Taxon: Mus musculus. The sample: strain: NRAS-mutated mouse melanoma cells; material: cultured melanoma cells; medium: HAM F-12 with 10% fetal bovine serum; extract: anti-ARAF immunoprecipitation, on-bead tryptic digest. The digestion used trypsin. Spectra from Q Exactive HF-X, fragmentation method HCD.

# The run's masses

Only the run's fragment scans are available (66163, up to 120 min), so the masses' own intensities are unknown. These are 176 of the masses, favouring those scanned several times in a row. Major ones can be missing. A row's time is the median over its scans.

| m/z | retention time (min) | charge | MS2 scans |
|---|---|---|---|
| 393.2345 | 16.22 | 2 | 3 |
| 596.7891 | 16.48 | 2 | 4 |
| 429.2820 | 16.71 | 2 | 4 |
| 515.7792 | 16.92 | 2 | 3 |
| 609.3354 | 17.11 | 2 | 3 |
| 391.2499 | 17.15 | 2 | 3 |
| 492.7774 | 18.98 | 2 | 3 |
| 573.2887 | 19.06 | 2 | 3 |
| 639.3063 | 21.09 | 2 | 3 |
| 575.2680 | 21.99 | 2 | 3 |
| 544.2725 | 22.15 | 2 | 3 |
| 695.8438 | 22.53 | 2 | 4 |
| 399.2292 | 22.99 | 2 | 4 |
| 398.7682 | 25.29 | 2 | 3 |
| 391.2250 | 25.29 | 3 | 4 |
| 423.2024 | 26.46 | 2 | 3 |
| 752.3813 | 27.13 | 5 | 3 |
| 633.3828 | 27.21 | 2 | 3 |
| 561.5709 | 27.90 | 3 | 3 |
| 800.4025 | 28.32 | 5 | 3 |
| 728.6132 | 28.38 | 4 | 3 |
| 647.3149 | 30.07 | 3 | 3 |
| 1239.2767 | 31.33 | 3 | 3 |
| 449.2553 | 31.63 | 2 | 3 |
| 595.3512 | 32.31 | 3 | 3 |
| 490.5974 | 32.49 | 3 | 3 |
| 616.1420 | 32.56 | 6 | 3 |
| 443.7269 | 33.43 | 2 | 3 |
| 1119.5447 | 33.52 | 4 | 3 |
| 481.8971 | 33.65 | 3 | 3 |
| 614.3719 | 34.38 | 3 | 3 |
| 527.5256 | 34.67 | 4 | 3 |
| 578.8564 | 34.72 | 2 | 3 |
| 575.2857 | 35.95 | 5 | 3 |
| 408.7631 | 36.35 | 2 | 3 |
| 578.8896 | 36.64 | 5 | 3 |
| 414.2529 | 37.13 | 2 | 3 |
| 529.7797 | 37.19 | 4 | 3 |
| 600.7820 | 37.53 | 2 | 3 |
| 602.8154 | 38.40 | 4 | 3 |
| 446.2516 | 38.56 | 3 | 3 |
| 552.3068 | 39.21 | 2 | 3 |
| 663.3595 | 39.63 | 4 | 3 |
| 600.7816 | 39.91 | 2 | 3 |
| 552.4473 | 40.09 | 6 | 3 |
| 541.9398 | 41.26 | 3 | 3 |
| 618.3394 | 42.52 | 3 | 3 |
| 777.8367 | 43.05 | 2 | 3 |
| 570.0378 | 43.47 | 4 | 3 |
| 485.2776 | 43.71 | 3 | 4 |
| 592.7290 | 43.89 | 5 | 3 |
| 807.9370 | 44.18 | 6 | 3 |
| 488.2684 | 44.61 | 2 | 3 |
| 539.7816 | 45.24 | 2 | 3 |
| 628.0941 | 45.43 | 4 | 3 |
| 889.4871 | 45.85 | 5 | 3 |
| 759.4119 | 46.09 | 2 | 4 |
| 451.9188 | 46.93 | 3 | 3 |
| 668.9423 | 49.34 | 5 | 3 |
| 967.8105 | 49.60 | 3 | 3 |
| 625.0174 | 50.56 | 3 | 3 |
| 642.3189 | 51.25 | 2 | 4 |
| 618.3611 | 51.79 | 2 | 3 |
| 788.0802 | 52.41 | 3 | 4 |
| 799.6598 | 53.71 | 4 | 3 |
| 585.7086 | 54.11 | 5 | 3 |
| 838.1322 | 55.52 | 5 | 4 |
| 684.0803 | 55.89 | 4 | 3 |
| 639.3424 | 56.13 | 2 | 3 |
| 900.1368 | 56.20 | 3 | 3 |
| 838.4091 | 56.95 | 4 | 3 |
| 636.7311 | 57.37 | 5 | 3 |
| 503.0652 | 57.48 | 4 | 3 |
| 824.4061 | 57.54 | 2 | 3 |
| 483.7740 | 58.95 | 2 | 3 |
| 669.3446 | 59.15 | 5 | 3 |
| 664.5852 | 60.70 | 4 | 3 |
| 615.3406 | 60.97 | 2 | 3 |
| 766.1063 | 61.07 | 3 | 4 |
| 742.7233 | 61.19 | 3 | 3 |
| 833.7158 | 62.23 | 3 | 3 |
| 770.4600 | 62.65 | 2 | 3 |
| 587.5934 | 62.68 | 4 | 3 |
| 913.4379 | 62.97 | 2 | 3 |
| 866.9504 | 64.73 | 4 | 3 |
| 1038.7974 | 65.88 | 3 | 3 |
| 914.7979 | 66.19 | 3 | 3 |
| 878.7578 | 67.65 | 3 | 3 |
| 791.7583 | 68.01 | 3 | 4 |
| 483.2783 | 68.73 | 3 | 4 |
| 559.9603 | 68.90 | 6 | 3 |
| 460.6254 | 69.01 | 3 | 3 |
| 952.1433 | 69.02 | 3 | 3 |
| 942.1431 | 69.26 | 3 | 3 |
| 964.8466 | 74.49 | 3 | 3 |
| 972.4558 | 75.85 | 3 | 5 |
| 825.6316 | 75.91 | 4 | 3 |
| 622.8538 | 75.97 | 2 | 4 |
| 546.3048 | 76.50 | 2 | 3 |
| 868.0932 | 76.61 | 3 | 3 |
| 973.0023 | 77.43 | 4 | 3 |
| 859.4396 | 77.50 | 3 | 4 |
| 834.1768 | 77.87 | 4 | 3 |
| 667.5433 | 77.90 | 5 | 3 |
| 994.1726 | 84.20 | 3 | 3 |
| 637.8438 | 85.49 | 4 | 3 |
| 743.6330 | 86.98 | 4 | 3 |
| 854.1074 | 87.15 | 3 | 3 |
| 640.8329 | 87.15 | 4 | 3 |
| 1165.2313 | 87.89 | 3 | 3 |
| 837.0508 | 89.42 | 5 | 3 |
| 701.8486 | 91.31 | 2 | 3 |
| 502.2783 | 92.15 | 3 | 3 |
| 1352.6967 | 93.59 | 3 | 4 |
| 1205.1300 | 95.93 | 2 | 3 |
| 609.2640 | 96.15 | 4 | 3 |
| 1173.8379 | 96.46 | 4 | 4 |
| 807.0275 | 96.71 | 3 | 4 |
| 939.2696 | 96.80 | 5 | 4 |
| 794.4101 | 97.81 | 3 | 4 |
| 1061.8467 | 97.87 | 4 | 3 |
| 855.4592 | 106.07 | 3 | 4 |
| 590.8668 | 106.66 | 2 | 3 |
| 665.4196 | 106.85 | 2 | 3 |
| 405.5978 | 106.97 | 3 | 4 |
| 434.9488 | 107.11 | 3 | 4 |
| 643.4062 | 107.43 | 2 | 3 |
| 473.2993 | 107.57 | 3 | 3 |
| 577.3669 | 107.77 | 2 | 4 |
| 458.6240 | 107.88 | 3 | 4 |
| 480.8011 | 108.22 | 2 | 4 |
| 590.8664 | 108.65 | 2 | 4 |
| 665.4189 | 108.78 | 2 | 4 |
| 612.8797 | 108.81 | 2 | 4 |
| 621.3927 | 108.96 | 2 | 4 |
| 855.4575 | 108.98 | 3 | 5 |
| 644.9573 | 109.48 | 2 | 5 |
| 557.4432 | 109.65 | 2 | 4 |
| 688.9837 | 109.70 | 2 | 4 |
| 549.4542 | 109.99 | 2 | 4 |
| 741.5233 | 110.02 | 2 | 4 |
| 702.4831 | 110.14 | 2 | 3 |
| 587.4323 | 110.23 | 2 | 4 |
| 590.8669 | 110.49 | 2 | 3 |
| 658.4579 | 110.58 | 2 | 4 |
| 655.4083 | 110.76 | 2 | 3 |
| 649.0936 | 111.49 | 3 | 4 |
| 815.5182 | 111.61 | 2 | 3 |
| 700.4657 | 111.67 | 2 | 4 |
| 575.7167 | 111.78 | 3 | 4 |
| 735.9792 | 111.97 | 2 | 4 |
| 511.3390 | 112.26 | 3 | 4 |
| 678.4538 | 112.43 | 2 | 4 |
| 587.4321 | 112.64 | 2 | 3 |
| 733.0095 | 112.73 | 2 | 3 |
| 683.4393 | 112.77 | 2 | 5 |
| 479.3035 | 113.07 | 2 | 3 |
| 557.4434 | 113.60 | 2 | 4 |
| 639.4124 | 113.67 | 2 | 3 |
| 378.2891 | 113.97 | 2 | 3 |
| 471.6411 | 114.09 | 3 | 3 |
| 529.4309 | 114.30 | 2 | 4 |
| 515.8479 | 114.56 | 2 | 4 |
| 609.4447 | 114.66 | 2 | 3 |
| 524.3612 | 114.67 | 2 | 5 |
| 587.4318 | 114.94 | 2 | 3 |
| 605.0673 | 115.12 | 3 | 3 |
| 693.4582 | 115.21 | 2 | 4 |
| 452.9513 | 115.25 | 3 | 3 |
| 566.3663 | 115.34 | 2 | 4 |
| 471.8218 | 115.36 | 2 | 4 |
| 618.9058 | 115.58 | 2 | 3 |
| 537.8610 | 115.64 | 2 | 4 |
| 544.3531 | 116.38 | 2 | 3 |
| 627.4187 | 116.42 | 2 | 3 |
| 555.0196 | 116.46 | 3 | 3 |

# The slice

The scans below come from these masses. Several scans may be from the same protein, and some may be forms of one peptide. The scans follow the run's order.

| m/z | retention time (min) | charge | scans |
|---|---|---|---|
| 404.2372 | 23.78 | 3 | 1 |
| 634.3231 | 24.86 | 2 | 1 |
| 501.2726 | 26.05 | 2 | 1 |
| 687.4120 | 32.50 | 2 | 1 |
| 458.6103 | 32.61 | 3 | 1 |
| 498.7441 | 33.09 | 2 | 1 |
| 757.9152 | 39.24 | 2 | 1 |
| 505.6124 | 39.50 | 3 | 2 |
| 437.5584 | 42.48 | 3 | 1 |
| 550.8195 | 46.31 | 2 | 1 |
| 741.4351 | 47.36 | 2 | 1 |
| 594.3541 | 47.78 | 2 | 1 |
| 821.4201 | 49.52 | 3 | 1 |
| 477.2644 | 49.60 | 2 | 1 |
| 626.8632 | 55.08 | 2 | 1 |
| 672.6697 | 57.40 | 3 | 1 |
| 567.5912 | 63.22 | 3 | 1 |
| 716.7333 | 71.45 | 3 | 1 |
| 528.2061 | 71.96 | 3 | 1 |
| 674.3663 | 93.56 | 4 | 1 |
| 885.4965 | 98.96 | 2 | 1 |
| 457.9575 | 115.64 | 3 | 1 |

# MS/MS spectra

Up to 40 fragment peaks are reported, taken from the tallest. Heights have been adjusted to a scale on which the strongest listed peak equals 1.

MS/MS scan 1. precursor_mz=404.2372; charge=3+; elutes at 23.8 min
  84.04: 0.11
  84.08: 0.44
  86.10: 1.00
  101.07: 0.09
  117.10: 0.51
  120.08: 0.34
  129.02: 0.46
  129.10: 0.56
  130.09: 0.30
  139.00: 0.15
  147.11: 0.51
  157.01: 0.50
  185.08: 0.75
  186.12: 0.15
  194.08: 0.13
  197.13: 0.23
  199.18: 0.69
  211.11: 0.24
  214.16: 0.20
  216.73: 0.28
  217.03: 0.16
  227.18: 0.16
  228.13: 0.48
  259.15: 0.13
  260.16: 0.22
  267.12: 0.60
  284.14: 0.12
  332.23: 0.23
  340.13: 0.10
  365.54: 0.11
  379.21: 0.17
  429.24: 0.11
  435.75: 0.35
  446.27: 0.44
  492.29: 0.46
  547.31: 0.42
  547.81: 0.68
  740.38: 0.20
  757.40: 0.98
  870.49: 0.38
Explained peaks: [(757.40, "y7"), (379.21, "y7++"), (870.49, "y8 +L"), (435.75, "y8++"), (492.29, "y9++ +L"), (228.13, "b2 +QV"), (740.38, "y7-NH3"), (211.11, "b2-NH3"), (101.07, "a1"), (84.04, "imm. Q-NH3"), (86.10, "imm. L/I")]
Putative IDs:
1) QVLLNGVQPSR, speculative
2) LISGHRGQSKK, speculative
Another sequence also explains some of the peaks.

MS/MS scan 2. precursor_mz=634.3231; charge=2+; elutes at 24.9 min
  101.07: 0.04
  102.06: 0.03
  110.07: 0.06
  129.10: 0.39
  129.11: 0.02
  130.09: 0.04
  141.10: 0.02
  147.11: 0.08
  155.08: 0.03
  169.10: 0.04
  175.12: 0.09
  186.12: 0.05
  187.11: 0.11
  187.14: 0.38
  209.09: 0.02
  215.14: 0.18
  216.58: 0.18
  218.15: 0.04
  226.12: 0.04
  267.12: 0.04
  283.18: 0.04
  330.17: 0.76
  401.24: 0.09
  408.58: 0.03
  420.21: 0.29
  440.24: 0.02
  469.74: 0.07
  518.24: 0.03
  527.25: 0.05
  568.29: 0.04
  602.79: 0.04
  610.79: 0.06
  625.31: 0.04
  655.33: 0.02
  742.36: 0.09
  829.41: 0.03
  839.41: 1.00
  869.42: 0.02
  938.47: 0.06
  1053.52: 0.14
Explained peaks: [(175.12, "y1 +R"), (440.24, "y3 +QH"), (568.29, "y4 +Q"), (655.33, "y5 +S"), (742.36, "y6 +S"), (839.41, "y7 +P"), (420.21, "y7++"), (938.47, "y8 +V"), (469.74, "y8++"), (1053.52, "y9 +D"), (527.25, "y9++"), (215.14, "b2 +TL"), (330.17, "b3 +D"), (187.14, "a2"), (625.31, "parent-H2O++"), (101.07, "imm. Q"), (110.07, "imm. H"), (129.11, "imm. R")]
Putative IDs:
1) TLDVPSSQQHR, firm

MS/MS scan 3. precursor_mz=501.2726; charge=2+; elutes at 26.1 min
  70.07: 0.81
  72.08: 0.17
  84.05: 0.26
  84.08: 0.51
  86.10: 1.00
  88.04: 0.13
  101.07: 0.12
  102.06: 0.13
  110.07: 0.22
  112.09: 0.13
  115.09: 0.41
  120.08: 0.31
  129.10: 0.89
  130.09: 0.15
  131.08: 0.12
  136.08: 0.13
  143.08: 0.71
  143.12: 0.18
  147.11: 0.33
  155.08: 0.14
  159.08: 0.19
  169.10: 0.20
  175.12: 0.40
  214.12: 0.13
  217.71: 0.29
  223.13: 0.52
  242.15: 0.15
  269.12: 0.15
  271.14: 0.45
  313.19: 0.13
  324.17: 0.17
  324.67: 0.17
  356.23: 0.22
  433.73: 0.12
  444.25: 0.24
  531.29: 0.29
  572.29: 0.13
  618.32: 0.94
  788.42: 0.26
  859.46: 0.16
Explained peaks: [(175.12, "y1 +R"), (444.25, "y4 +PAT"), (531.29, "y5 +S"), (618.32, "y6 +S"), (788.42, "y8 +GI"), (859.46, "y9 +A"), (143.08, "b2 +AA"), (214.12, "b3 +A"), (271.14, "b4 +G"), (115.09, "a2"), (169.10, "internal PA"), (242.15, "internal AGI"), (313.19, "internal AAGI"), (70.07, "imm. P"), (86.10, "imm. L/I"), (112.09, "imm. R-NH3")]
Putative IDs:
1) AAAGISSPATR, firm

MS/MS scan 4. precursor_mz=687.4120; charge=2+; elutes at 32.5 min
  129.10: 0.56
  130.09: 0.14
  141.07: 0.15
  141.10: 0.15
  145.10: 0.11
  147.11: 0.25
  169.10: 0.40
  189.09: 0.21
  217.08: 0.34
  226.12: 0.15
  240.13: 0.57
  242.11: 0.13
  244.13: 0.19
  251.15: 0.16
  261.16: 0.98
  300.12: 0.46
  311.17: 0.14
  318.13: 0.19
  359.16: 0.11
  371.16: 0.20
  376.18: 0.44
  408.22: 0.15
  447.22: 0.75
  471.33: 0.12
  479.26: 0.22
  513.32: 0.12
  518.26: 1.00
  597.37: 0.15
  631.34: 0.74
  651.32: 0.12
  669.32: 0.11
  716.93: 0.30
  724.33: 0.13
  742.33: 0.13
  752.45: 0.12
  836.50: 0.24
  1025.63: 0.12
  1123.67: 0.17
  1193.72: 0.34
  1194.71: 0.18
Explained peaks: [(147.11, "y1 +K"), (261.16, "y2 +N"), (1123.67, "y9"), (251.15, "b2 +LH"), (129.10, "y1-H2O"), (130.09, "y1-NH3"), (244.13, "y2-NH3"), (513.32, "y4-NH3")]
Putative IDs:
1) LHPFHVIRINK, good
Probably co-isolated: SETAPAAPAAPAPVEKTPVKK (3+, m/z 687.38): b2 217.08, b3 318.13, y4 471.33, y9 1025.63, y11 1193.72

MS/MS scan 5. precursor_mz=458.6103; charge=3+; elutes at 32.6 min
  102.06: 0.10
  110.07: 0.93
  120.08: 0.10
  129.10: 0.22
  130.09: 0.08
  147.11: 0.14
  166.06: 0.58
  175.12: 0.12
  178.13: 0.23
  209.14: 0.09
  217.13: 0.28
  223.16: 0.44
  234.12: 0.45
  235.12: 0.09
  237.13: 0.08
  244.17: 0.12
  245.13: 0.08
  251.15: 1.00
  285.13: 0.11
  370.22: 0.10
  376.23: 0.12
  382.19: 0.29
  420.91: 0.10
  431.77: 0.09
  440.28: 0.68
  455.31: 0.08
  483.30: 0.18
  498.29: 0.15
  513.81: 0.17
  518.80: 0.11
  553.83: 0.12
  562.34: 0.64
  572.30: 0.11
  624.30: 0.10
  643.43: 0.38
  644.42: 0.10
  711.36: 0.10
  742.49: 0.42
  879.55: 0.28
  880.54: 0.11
Explained peaks: [(147.11, "y1 +K"), (742.49, "y6"), (879.55, "y7 +H"), (440.28, "y7++"), (513.81, "y8++ +F"), (562.34, "y9++ +P"), (420.91, "y10+++ +H"), (251.15, "b2 +LH"), (129.10, "y1-H2O"), (130.09, "y1-NH3"), (431.77, "y7-NH3++"), (553.83, "y9-NH3++"), (223.16, "a2"), (209.14, "internal HV-CO"), (217.13, "internal PF-CO"), (235.12, "internal HP"), (237.13, "internal HV"), (245.13, "internal PF"), (285.13, "internal FH"), (382.19, "internal HPF"), (110.07, "imm. H"), (120.08, "imm. F")]
Putative IDs:
1) LHPFHVIRINK, firm

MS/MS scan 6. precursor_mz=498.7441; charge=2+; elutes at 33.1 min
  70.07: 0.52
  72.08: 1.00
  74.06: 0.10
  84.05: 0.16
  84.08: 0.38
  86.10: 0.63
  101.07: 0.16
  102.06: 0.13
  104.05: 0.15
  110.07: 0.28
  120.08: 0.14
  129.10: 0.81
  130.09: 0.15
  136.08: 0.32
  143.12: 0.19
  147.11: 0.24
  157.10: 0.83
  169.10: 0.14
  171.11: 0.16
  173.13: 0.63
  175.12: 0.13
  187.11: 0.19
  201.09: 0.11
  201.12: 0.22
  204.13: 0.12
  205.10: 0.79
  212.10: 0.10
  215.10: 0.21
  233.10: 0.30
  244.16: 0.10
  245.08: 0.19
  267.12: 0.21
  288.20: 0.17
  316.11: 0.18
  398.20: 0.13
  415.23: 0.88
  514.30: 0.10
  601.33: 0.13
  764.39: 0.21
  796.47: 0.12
Explained peaks: [(147.11, "y1 +K"), (204.13, "y2 +G"), (415.23, "y4 +PN"), (514.30, "y5 +V"), (601.33, "y6 +S"), (764.39, "y7 +Y"), (233.10, "b2 +TM"), (129.10, "y1-H2O"), (130.09, "y1-NH3"), (187.11, "y2-NH3"), (398.20, "y4-NH3"), (74.06, "a1"), (205.10, "a2"), (212.10, "internal PN"), (70.07, "imm. P"), (72.08, "imm. V"), (84.08, "imm. K-NH3"), (104.05, "imm. M"), (136.08, "imm. Y")]
Putative IDs:
1) TMYSVPNGK, firm

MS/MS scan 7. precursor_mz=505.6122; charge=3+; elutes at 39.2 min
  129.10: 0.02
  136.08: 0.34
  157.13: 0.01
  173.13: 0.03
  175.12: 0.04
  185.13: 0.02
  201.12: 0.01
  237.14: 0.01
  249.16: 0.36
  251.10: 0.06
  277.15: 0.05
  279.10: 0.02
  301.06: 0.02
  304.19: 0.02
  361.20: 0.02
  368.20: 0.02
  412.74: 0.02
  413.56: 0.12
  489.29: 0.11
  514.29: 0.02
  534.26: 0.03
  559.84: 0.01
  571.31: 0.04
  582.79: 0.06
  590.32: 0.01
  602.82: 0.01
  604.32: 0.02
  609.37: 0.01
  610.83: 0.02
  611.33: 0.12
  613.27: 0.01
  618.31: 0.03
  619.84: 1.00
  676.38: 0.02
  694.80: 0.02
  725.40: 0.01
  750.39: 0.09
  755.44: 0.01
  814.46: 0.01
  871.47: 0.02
Explained peaks: [(175.12, "y1 +R"), (361.20, "y2 +W"), (489.29, "y3 +K"), (604.32, "y4 +D"), (814.46, "y6 +PL"), (871.47, "y7 +G"), (514.29, "y8++ +R"), (571.31, "y9++ +N"), (619.84, "y10++ +P"), (413.56, "y10+++"), (676.38, "y11++ +I"), (277.15, "b2 +YI"), (610.83, "y10-H2O++"), (611.33, "y10-NH3++"), (249.16, "a2"), (368.20, "internal PNR"), (136.08, "imm. Y")]
Putative IDs:
1) YIPNRGPLDKWR, firm

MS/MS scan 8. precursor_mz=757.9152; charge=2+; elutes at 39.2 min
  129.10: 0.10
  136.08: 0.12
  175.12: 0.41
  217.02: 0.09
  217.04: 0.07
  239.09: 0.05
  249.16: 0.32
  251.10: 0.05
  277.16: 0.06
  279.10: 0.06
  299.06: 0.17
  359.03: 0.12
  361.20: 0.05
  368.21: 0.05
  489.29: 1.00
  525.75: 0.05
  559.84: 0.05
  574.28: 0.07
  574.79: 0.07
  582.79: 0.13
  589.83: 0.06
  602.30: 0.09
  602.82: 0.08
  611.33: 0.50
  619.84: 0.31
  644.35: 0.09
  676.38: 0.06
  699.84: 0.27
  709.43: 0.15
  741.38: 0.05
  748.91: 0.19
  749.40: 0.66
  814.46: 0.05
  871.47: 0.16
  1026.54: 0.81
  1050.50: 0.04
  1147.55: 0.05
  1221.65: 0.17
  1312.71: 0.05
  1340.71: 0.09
Same neutral mass as scan 7, at another charge and at about the same time. Recurring here: that scan's b2, y1, y2, y3, y6, y10++ and y11++.
Explained peaks: [(175.12, "y1 +R"), (361.20, "y2 +W"), (489.29, "y3 +K"), (814.46, "y6 +PLD"), (619.84, "y10++"), (676.38, "y11++ +I"), (277.16, "b2 +YI"), (644.35, "b5 +PNR"), (1026.54, "b9"), (1340.71, "b11 +KW"), (1221.65, "y10-NH3"), (611.33, "y10-NH3++"), (249.16, "a2"), (1312.71, "a11"), (748.91, "parent-H2O++"), (749.40, "parent-NH3++"), (368.21, "internal PNR"), (136.08, "imm. Y")]
Putative IDs:
1) YIPNRGPLDKWR, firm

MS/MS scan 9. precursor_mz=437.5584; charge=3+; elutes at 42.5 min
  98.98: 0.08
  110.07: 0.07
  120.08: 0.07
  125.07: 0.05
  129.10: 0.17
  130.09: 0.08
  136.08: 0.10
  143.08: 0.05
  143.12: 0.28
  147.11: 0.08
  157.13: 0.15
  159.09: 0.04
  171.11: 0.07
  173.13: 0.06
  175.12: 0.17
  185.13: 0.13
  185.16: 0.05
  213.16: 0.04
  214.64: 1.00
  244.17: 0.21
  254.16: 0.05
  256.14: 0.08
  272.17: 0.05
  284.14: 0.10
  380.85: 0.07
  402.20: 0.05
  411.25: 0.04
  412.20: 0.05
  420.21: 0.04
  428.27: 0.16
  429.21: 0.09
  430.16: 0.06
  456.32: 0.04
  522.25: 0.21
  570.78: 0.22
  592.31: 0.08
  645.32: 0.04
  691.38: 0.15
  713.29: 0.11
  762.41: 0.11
Explained peaks: [(175.12, "y1 +R"), (428.27, "y3 +PR"), (214.64, "y3++"), (429.21, "y7++"), (522.25, "y8++ +W"), (570.78, "y9++ +P"), (380.85, "y9+++"), (171.11, "b2 +GL"), (411.25, "y3-NH3"), (420.21, "y7-H2O++"), (143.12, "a2"), (254.16, "internal PR"), (256.14, "internal PW-CO"), (284.14, "internal PW"), (412.20, "internal PWQ"), (430.16, "internal QGED"), (713.29, "internal PWQGED"), (159.09, "imm. W")]
Putative IDs:
1) GLPWQGEDPRR, firm

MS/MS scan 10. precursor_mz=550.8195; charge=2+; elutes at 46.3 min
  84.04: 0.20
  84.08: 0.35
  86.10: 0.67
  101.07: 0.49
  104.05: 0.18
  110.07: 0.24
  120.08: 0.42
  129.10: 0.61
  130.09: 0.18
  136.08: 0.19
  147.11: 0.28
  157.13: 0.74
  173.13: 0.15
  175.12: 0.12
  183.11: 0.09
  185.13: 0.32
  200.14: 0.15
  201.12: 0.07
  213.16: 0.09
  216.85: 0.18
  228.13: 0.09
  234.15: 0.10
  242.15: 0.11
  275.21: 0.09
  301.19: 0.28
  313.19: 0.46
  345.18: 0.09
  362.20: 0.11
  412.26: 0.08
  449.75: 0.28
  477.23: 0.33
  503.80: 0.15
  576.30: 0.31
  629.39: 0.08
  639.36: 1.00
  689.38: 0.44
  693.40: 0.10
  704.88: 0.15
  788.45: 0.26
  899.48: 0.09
Explained peaks: [(147.11, "y1 +K"), (234.15, "y2 +S"), (362.20, "y3 +Q"), (477.23, "y4 +D"), (576.30, "y5 +V"), (689.38, "y6 +L"), (788.45, "y7 +V"), (185.13, "b2 +AL"), (313.19, "b3 +Q"), (412.26, "b4 +V"), (129.10, "y1-H2O"), (130.09, "y1-NH3"), (345.18, "y3-NH3"), (899.48, "y8-NH3"), (449.75, "y8-H2O++"), (157.13, "a2"), (200.14, "internal QV-CO"), (213.16, "internal VL"), (228.13, "internal QV"), (242.15, "internal LQ"), (84.04, "imm. Q-NH3"), (84.08, "imm. K-NH3"), (86.10, "imm. L/I"), (101.07, "imm. Q")]
Putative IDs:
1) ALQVLVDQSK, firm

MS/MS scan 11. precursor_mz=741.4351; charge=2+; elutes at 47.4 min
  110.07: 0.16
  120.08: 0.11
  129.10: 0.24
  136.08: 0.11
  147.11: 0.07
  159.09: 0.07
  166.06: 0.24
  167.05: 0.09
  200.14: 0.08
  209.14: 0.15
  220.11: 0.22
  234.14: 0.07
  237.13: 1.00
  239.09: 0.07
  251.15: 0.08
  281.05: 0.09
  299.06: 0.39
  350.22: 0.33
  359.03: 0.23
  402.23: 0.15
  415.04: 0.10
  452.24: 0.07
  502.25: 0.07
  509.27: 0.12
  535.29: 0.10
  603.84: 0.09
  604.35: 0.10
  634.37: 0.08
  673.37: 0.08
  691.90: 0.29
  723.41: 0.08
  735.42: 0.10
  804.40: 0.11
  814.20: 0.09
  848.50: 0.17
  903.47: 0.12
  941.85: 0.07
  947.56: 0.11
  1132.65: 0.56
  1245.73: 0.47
Explained peaks: [(147.11, "y1 +K"), (735.42, "y6"), (848.50, "y7 +I"), (947.56, "y8 +V"), (1132.65, "y10 +GQ"), (1245.73, "y11 +I"), (691.90, "y12++ +H"), (237.13, "b2 +VH"), (350.22, "b3 +I"), (535.29, "b5 +GQ"), (634.37, "b6 +V"), (129.10, "y1-H2O"), (209.14, "a2"), (251.15, "internal HI"), (110.07, "imm. H")]
Putative IDs:
1) VHIGQVIMSIRTK, firm

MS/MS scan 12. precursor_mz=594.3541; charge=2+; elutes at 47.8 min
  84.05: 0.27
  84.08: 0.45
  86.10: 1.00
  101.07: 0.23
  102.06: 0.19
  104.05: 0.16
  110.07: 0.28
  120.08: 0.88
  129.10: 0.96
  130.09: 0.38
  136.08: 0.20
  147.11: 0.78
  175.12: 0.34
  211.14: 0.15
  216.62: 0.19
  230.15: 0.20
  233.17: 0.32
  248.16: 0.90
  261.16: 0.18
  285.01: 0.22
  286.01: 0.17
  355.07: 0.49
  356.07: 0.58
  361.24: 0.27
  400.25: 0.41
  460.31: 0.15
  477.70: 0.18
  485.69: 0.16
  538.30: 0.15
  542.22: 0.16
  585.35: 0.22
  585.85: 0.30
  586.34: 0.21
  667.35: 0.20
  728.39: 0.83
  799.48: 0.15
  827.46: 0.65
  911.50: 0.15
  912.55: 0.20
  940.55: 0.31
Explained peaks: [(147.11, "y1 +K"), (248.16, "y2 +T"), (361.24, "y3 +L"), (460.31, "y4 +V"), (728.39, "b6"), (827.46, "b7 +V"), (940.55, "b8 +L"), (129.10, "y1-H2O"), (130.09, "y1-NH3"), (230.15, "y2-H2O"), (912.55, "a8"), (585.35, "parent-H2O++"), (84.05, "imm. E-H2O"), (84.08, "imm. K-NH3"), (86.10, "imm. L/I"), (102.06, "imm. E"), (585.85, "parent-H2O++ M+1")]
Putative IDs:
1) RETLVEVLTK, good

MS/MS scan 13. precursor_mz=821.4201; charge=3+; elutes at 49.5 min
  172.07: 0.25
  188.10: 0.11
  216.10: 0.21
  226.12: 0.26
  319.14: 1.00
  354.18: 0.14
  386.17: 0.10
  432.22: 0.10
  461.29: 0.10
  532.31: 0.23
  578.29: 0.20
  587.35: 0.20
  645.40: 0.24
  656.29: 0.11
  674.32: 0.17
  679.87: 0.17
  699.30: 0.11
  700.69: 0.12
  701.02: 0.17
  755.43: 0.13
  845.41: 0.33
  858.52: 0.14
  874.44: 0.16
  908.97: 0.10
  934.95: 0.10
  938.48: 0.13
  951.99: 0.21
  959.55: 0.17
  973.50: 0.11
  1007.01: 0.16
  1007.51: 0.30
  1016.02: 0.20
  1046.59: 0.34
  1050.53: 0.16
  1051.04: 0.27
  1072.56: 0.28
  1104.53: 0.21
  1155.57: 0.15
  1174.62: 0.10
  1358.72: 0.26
Explained peaks: [(532.31, "y5"), (645.40, "y6 +L"), (858.52, "y8 +NV"), (959.55, "y9 +T"), (1046.59, "y10 +S"), (1174.62, "y11 +Q"), (1358.72, "y13 +PS"), (679.87, "y13++"), (951.99, "y18++"), (1016.02, "y19++ +Q"), (1072.56, "y20++ +I"), (172.07, "b2 +NG"), (319.14, "b3 +F"), (432.22, "b4 +I"), (1104.53, "b10"), (1007.01, "y19-H2O++"), (1007.51, "y19-NH3++"), (188.10, "internal QS-CO"), (216.10, "internal QS")]
Putative IDs:
1) NGFIQSVKDDPSQSTNVLGEAKK, fair

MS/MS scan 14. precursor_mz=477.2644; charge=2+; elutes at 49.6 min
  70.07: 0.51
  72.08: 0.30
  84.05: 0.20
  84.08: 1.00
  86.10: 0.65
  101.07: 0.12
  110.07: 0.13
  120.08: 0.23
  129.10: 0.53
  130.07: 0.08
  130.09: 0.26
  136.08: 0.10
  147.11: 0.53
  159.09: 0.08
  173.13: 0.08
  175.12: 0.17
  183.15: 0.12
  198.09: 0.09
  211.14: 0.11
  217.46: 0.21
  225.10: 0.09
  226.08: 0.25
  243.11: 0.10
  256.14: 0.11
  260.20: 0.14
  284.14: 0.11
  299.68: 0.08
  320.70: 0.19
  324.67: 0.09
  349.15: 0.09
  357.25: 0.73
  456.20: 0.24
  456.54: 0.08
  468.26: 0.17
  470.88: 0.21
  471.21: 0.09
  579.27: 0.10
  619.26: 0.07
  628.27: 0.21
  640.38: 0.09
Explained peaks: [(147.11, "y1 +K"), (260.20, "y2 +L"), (357.25, "y3 +P"), (640.38, "y5 +PW"), (320.70, "y5++"), (243.11, "b2 +QN"), (129.10, "y1-H2O"), (130.09, "y1-NH3"), (225.10, "b2-H2O"), (226.08, "b2-NH3"), (579.27, "b5-H2O"), (101.07, "a1"), (468.26, "parent-H2O++"), (183.15, "internal PL-CO"), (211.14, "internal PL"), (256.14, "internal PW-CO"), (284.14, "internal PW"), (70.07, "imm. P"), (84.05, "imm. Q-NH3"), (84.08, "imm. K-NH3"), (86.10, "imm. L/I"), (159.09, "imm. W")]
Putative IDs:
1) QNAPWPLK, firm

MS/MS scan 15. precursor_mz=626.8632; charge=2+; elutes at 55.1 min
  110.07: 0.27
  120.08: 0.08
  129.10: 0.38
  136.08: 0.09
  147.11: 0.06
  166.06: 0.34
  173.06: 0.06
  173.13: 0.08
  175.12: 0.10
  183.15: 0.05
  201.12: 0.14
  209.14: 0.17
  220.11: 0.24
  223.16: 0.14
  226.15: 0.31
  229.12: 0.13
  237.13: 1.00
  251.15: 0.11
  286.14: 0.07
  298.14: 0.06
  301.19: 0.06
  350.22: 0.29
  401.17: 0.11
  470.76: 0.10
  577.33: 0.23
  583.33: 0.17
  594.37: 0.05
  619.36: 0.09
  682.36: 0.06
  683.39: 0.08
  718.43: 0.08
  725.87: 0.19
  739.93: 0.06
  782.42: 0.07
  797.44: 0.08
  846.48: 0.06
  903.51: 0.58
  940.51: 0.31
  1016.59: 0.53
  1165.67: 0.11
Relative to scan 11, this peptide measures about 229.14 Da lighter. Shared peaks include scan 11's b2 and b3. Moved by the same mass, divided by the ion's charge: scan 11's y7 to 619.36 (y5 here), y8 to 718.43 (y6 here), y10 to 903.51 (y8 here), y11 to 1016.59 (y9 here), y12++ to 577.33 (y10++ here).
Explained peaks: [(175.12, "y1 +R"), (619.36, "y5"), (718.43, "y6 +V"), (846.48, "y7 +Q"), (903.51, "y8 +G"), (1016.59, "y9 +I"), (577.33, "y10++ +H"), (237.13, "b2 +VH"), (350.22, "b3 +I"), (209.14, "a2"), (173.13, "internal SI-CO"), (201.12, "internal SI"), (223.16, "internal HI-CO"), (251.15, "internal HI"), (110.07, "imm. H")]
Putative IDs:
1) VHIGQVIMSIR, firm
Probably co-isolated: GDLDISIPKPEGDLKGPK (3+, m/z 627.01): y1 147.11, b2 173.06, b3 286.14, y3 301.19, b4 401.17, y9 940.51

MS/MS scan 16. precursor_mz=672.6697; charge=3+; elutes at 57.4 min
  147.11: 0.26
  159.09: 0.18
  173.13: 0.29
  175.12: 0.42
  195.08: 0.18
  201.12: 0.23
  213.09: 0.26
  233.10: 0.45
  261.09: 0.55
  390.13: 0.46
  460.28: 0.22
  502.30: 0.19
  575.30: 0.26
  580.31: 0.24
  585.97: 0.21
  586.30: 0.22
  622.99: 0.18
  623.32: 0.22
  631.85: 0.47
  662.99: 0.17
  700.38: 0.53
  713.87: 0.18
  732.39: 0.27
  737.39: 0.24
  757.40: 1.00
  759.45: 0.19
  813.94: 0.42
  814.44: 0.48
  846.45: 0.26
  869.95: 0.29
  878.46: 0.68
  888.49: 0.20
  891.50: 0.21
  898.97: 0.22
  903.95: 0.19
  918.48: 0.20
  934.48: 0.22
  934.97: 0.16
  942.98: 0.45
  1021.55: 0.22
Explained peaks: [(175.12, "y1 +R"), (575.30, "y10++"), (631.85, "y11++ +L"), (700.38, "y12++ +H"), (757.40, "y13++ +N"), (813.94, "y14++ +I"), (878.46, "y15++ +E"), (942.98, "y16++ +E"), (261.09, "b2 +ME"), (390.13, "b3 +E"), (460.28, "y3-H2O"), (869.95, "y15-NH3++"), (233.10, "a2"), (173.13, "internal SI-CO"), (201.12, "internal SI"), (814.44, "y14++ M+1")]
Putative IDs:
1) MEEINHLEAAESIAFRR, firm

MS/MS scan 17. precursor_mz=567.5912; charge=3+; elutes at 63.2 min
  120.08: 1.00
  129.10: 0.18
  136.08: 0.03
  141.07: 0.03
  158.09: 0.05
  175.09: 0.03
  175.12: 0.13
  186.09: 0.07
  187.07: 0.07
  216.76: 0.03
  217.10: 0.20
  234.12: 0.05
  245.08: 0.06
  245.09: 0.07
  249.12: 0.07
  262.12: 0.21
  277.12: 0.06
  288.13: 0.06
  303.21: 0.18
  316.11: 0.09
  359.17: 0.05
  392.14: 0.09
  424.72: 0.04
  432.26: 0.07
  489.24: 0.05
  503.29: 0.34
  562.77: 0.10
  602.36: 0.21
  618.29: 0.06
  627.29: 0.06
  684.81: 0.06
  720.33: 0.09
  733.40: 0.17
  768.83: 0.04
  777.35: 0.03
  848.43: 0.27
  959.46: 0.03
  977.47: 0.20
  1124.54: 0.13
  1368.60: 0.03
Explained peaks: [(175.12, "y1 +R"), (303.21, "y2 +K"), (432.26, "y3 +E"), (503.29, "y4 +A"), (602.36, "y5 +V"), (733.40, "y6 +M"), (848.43, "y7 +D"), (424.72, "y7++"), (977.47, "y8 +E"), (489.24, "y8++"), (1124.54, "y9 +F"), (562.77, "y9++"), (627.29, "y10++ +E"), (1368.60, "y11 +D"), (684.81, "y11++"), (720.33, "y12++ +A"), (777.35, "y13++ +N"), (262.12, "b2 +FN"), (158.09, "y1-NH3"), (959.46, "y8-H2O"), (618.29, "y10-H2O++"), (768.83, "y13-NH3++"), (245.09, "b2-NH3"), (234.12, "a2"), (186.09, "internal NA"), (187.07, "internal AD"), (245.08, "internal DE"), (249.12, "internal EF-CO"), (277.12, "internal EF"), (316.11, "internal ADE"), (392.14, "internal DEF"), (120.08, "imm. F")]
Putative IDs:
1) FNADEFEDMVAEKR, firm

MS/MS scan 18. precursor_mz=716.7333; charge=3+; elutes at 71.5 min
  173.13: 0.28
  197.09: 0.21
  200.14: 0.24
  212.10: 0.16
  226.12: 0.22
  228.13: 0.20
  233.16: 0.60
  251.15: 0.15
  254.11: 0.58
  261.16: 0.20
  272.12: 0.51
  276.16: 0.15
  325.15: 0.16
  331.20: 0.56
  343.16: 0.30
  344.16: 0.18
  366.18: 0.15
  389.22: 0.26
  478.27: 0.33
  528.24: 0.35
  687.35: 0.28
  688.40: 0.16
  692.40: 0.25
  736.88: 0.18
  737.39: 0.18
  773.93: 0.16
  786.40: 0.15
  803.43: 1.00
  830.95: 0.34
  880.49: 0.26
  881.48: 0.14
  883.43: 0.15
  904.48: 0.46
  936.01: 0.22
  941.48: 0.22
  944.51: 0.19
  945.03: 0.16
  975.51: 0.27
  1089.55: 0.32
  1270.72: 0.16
Explained peaks: [(276.16, "y2 +EK"), (1270.72, "y12"), (692.40, "y13++ +L"), (830.95, "y15++ +NY"), (880.49, "y16++ +V"), (944.51, "y17++ +Q"), (261.16, "b2 +FI"), (389.22, "b3 +Q"), (773.93, "b13++"), (936.01, "y17-NH3++"), (233.16, "a2"), (228.13, "internal GAV")]
Putative IDs:
1) FIQVNYLENGIVRGAVVEK, good

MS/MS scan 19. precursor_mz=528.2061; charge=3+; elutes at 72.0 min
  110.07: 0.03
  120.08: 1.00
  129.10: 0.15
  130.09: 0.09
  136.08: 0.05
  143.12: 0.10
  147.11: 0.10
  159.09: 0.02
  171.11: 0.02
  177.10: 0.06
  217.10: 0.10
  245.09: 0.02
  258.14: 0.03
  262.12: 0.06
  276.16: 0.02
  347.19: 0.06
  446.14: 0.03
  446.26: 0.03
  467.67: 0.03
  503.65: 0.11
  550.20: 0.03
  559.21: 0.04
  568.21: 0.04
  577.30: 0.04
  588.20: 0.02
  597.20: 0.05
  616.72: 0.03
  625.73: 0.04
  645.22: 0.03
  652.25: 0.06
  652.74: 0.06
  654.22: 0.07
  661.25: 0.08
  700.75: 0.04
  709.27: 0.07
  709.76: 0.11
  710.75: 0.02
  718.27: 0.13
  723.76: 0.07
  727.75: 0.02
Compared with scan 17, this peptide measures about 118.16 Da lighter. Recurring here: scan 17's b2. Shifted by that mass, divided by the ion's charge: that scan's y10++ to 568.21 (y9++ here), y11++ to 625.73 (y10++ here), y12++ to 661.25 (y11++ here), y13++ to 718.27 (y12++ here).
Explained peaks: [(147.11, "y1 +K"), (276.16, "y2 +E"), (347.19, "y3 +A"), (446.26, "y4 +V"), (577.30, "y5 +M"), (568.21, "y9++"), (625.73, "y10++ +D"), (661.25, "y11++ +A"), (718.27, "y12++ +N"), (262.12, "b2 +FN"), (129.10, "y1-H2O"), (130.09, "y1-NH3"), (258.14, "y2-H2O"), (616.72, "y10-H2O++"), (652.25, "y11-H2O++"), (709.27, "y12-H2O++"), (709.76, "y12-NH3++"), (245.09, "b2-NH3"), (559.21, "b5-H2O"), (143.12, "internal VA-CO"), (171.11, "internal VA"), (120.08, "imm. F"), (652.74, "y11-H2O++ M+1")]
Putative IDs:
1) FNADEFEDMVAEK, carrying a calcium ion in place of two protons (+37.947 Da) at an undetermined site, good

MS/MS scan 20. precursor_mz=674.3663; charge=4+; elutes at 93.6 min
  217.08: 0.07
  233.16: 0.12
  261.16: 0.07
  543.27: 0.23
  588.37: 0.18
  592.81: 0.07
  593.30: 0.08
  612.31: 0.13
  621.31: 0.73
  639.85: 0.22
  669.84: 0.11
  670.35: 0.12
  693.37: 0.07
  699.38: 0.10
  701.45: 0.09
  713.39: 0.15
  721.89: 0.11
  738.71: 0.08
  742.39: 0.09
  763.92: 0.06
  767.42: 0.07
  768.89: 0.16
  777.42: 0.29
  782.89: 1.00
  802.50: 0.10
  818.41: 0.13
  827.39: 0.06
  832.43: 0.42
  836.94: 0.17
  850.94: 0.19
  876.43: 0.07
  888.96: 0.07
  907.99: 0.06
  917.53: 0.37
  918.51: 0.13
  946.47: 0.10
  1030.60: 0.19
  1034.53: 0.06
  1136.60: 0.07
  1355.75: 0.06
Explained peaks: [(588.37, "y5"), (701.45, "y6 +L"), (802.50, "y7 +T"), (917.53, "y8 +D"), (1030.60, "y9 +L"), (543.27, "b10++"), (592.81, "b11++ +V"), (621.31, "b12++ +G"), (669.84, "b13++ +P"), (782.89, "b15++ +PE"), (832.43, "b16++ +V"), (888.96, "b17++ +L"), (946.47, "b18++ +D"), (612.31, "b12-H2O++"), (217.08, "internal DT"), (593.30, "b11++ M+1"), (670.35, "b13++ M+1")]
Putative IDs:
1) RATGRDEGLEVGPPEVLDTLSQLLK at M+1, good

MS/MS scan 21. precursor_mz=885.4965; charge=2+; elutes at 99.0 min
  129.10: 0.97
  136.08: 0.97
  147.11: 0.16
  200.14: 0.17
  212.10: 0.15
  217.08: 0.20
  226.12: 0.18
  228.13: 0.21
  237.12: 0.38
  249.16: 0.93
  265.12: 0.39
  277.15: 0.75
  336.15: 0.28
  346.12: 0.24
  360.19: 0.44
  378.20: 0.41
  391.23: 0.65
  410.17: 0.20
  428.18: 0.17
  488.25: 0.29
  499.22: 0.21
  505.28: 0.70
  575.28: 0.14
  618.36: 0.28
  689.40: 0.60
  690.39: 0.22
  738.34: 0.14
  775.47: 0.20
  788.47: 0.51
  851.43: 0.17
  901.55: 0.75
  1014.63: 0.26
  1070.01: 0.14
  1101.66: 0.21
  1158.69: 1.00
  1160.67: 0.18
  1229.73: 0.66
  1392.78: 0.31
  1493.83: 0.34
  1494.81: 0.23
Explained peaks: [(147.11, "y1 +K"), (391.23, "y3 +PF"), (505.28, "y4 +N"), (618.36, "y5 +I"), (689.40, "y6 +A"), (788.47, "y7 +V"), (901.55, "y8 +L"), (1014.63, "y9 +I"), (1101.66, "y10 +S"), (1158.69, "y11 +G"), (1229.73, "y12 +A"), (1392.78, "y13 +Y"), (1493.83, "y14 +T"), (277.15, "b2 +IY"), (378.20, "b3 +T"), (129.10, "y1-H2O"), (488.25, "y4-NH3"), (360.19, "b3-H2O"), (738.34, "b7-H2O"), (851.43, "b8-H2O"), (249.16, "a2"), (200.14, "internal IN-CO"), (212.10, "internal NP"), (228.13, "internal IN"), (237.12, "internal YT-CO"), (265.12, "internal YT"), (336.15, "internal TYA"), (410.17, "internal YTY-H2O"), (428.18, "internal YTY"), (499.22, "internal YTYA"), (136.08, "imm. Y")]
Putative IDs:
1) IYTYAGSILVAINPFK, firm

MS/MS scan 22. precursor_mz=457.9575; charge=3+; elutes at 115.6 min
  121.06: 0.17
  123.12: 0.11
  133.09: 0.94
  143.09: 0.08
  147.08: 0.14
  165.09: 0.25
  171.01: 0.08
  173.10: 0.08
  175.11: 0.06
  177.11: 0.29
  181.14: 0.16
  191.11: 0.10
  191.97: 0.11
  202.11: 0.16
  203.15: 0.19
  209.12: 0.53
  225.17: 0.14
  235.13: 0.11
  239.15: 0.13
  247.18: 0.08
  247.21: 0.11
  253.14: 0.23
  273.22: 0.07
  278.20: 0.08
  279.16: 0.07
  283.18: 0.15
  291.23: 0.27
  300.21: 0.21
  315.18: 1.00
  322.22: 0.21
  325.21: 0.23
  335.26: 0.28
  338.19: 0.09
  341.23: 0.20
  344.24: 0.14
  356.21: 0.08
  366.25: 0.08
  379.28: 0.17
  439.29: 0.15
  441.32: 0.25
Explained peaks: no ion series assigned
Putative IDs: not identified

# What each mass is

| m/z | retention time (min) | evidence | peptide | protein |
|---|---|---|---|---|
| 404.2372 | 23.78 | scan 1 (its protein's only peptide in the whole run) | QVLLNGVQPSR (only a guess) | C3 of Bos taurus, a contaminant, if the peptide is right (rests on one peptide) |
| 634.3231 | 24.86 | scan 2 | TLDVPSSQQHR | Myo9b |
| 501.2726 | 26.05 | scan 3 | AAAGISSPATR | a variant or close relative of Myo9b |
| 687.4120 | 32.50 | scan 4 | LHPFHVIRINK | Rpl10 (or a close relative) |
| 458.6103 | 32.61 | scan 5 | LHPFHVIRINK | Rpl10 (or a close relative) |
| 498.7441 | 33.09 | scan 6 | TMYSVPNGK | Myo9b |
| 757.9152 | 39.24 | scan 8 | YIPNRGPLDKWR | Rpl10 |
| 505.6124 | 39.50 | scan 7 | YIPNRGPLDKWR | Rpl10 |
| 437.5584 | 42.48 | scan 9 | GLPWQGEDPRR | Myo9b |
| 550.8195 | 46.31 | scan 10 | ALQVLVDQSK | Vps39 |
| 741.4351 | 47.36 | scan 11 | VHIGQVIMSIRTK | Rpl10 (or a close relative) |
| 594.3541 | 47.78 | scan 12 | RETLVEVLTK | Myo9b |
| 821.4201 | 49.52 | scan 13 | NGFIQSVKDDPSQSTNVLGEAKK (uncertain) | - |
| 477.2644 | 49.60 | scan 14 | QNAPWPLK | Myo9b |
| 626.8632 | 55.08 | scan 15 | VHIGQVIMSIR | Rpl10 (or a close relative) |
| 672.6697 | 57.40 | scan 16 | MEEINHLEAAESIAFRR | Myo9b |
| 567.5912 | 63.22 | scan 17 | FNADEFEDMVAEKR | Rpl10 |
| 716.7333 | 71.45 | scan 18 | FIQVNYLENGIVRGAVVEK | Myo9b |
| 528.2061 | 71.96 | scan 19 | FNADEFEDMVAEK with a calcium ion in place of two protons (+37.947 Da); the site is not settled | Rpl10 |
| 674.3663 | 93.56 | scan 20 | RATGRDEGLEVGPPEVLDTLSQLLK at M+1 | Myo9b |
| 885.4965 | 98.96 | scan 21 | IYTYAGSILVAINPFK | Myo9b |
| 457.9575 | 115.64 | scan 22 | unlabelled | - |

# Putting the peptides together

- Scans 2, 3, 6, 9, 12, 14, 16, 18, 20 and 21: 10 peptides of Unconventional myosin-IXb (Myo9b, Q9QY06) or of its close relatives.
- Scans 4, 5, 7, 8, 11, 15, 17 and 19: 6 peptides of Large ribosomal subunit protein uL16 (Rpl10, Q6ZWV3). These scans cover residues 91-101, 129-141, 176-189 and 199-210 of its 214 residues. 3 of the peptides could also come from a close relative.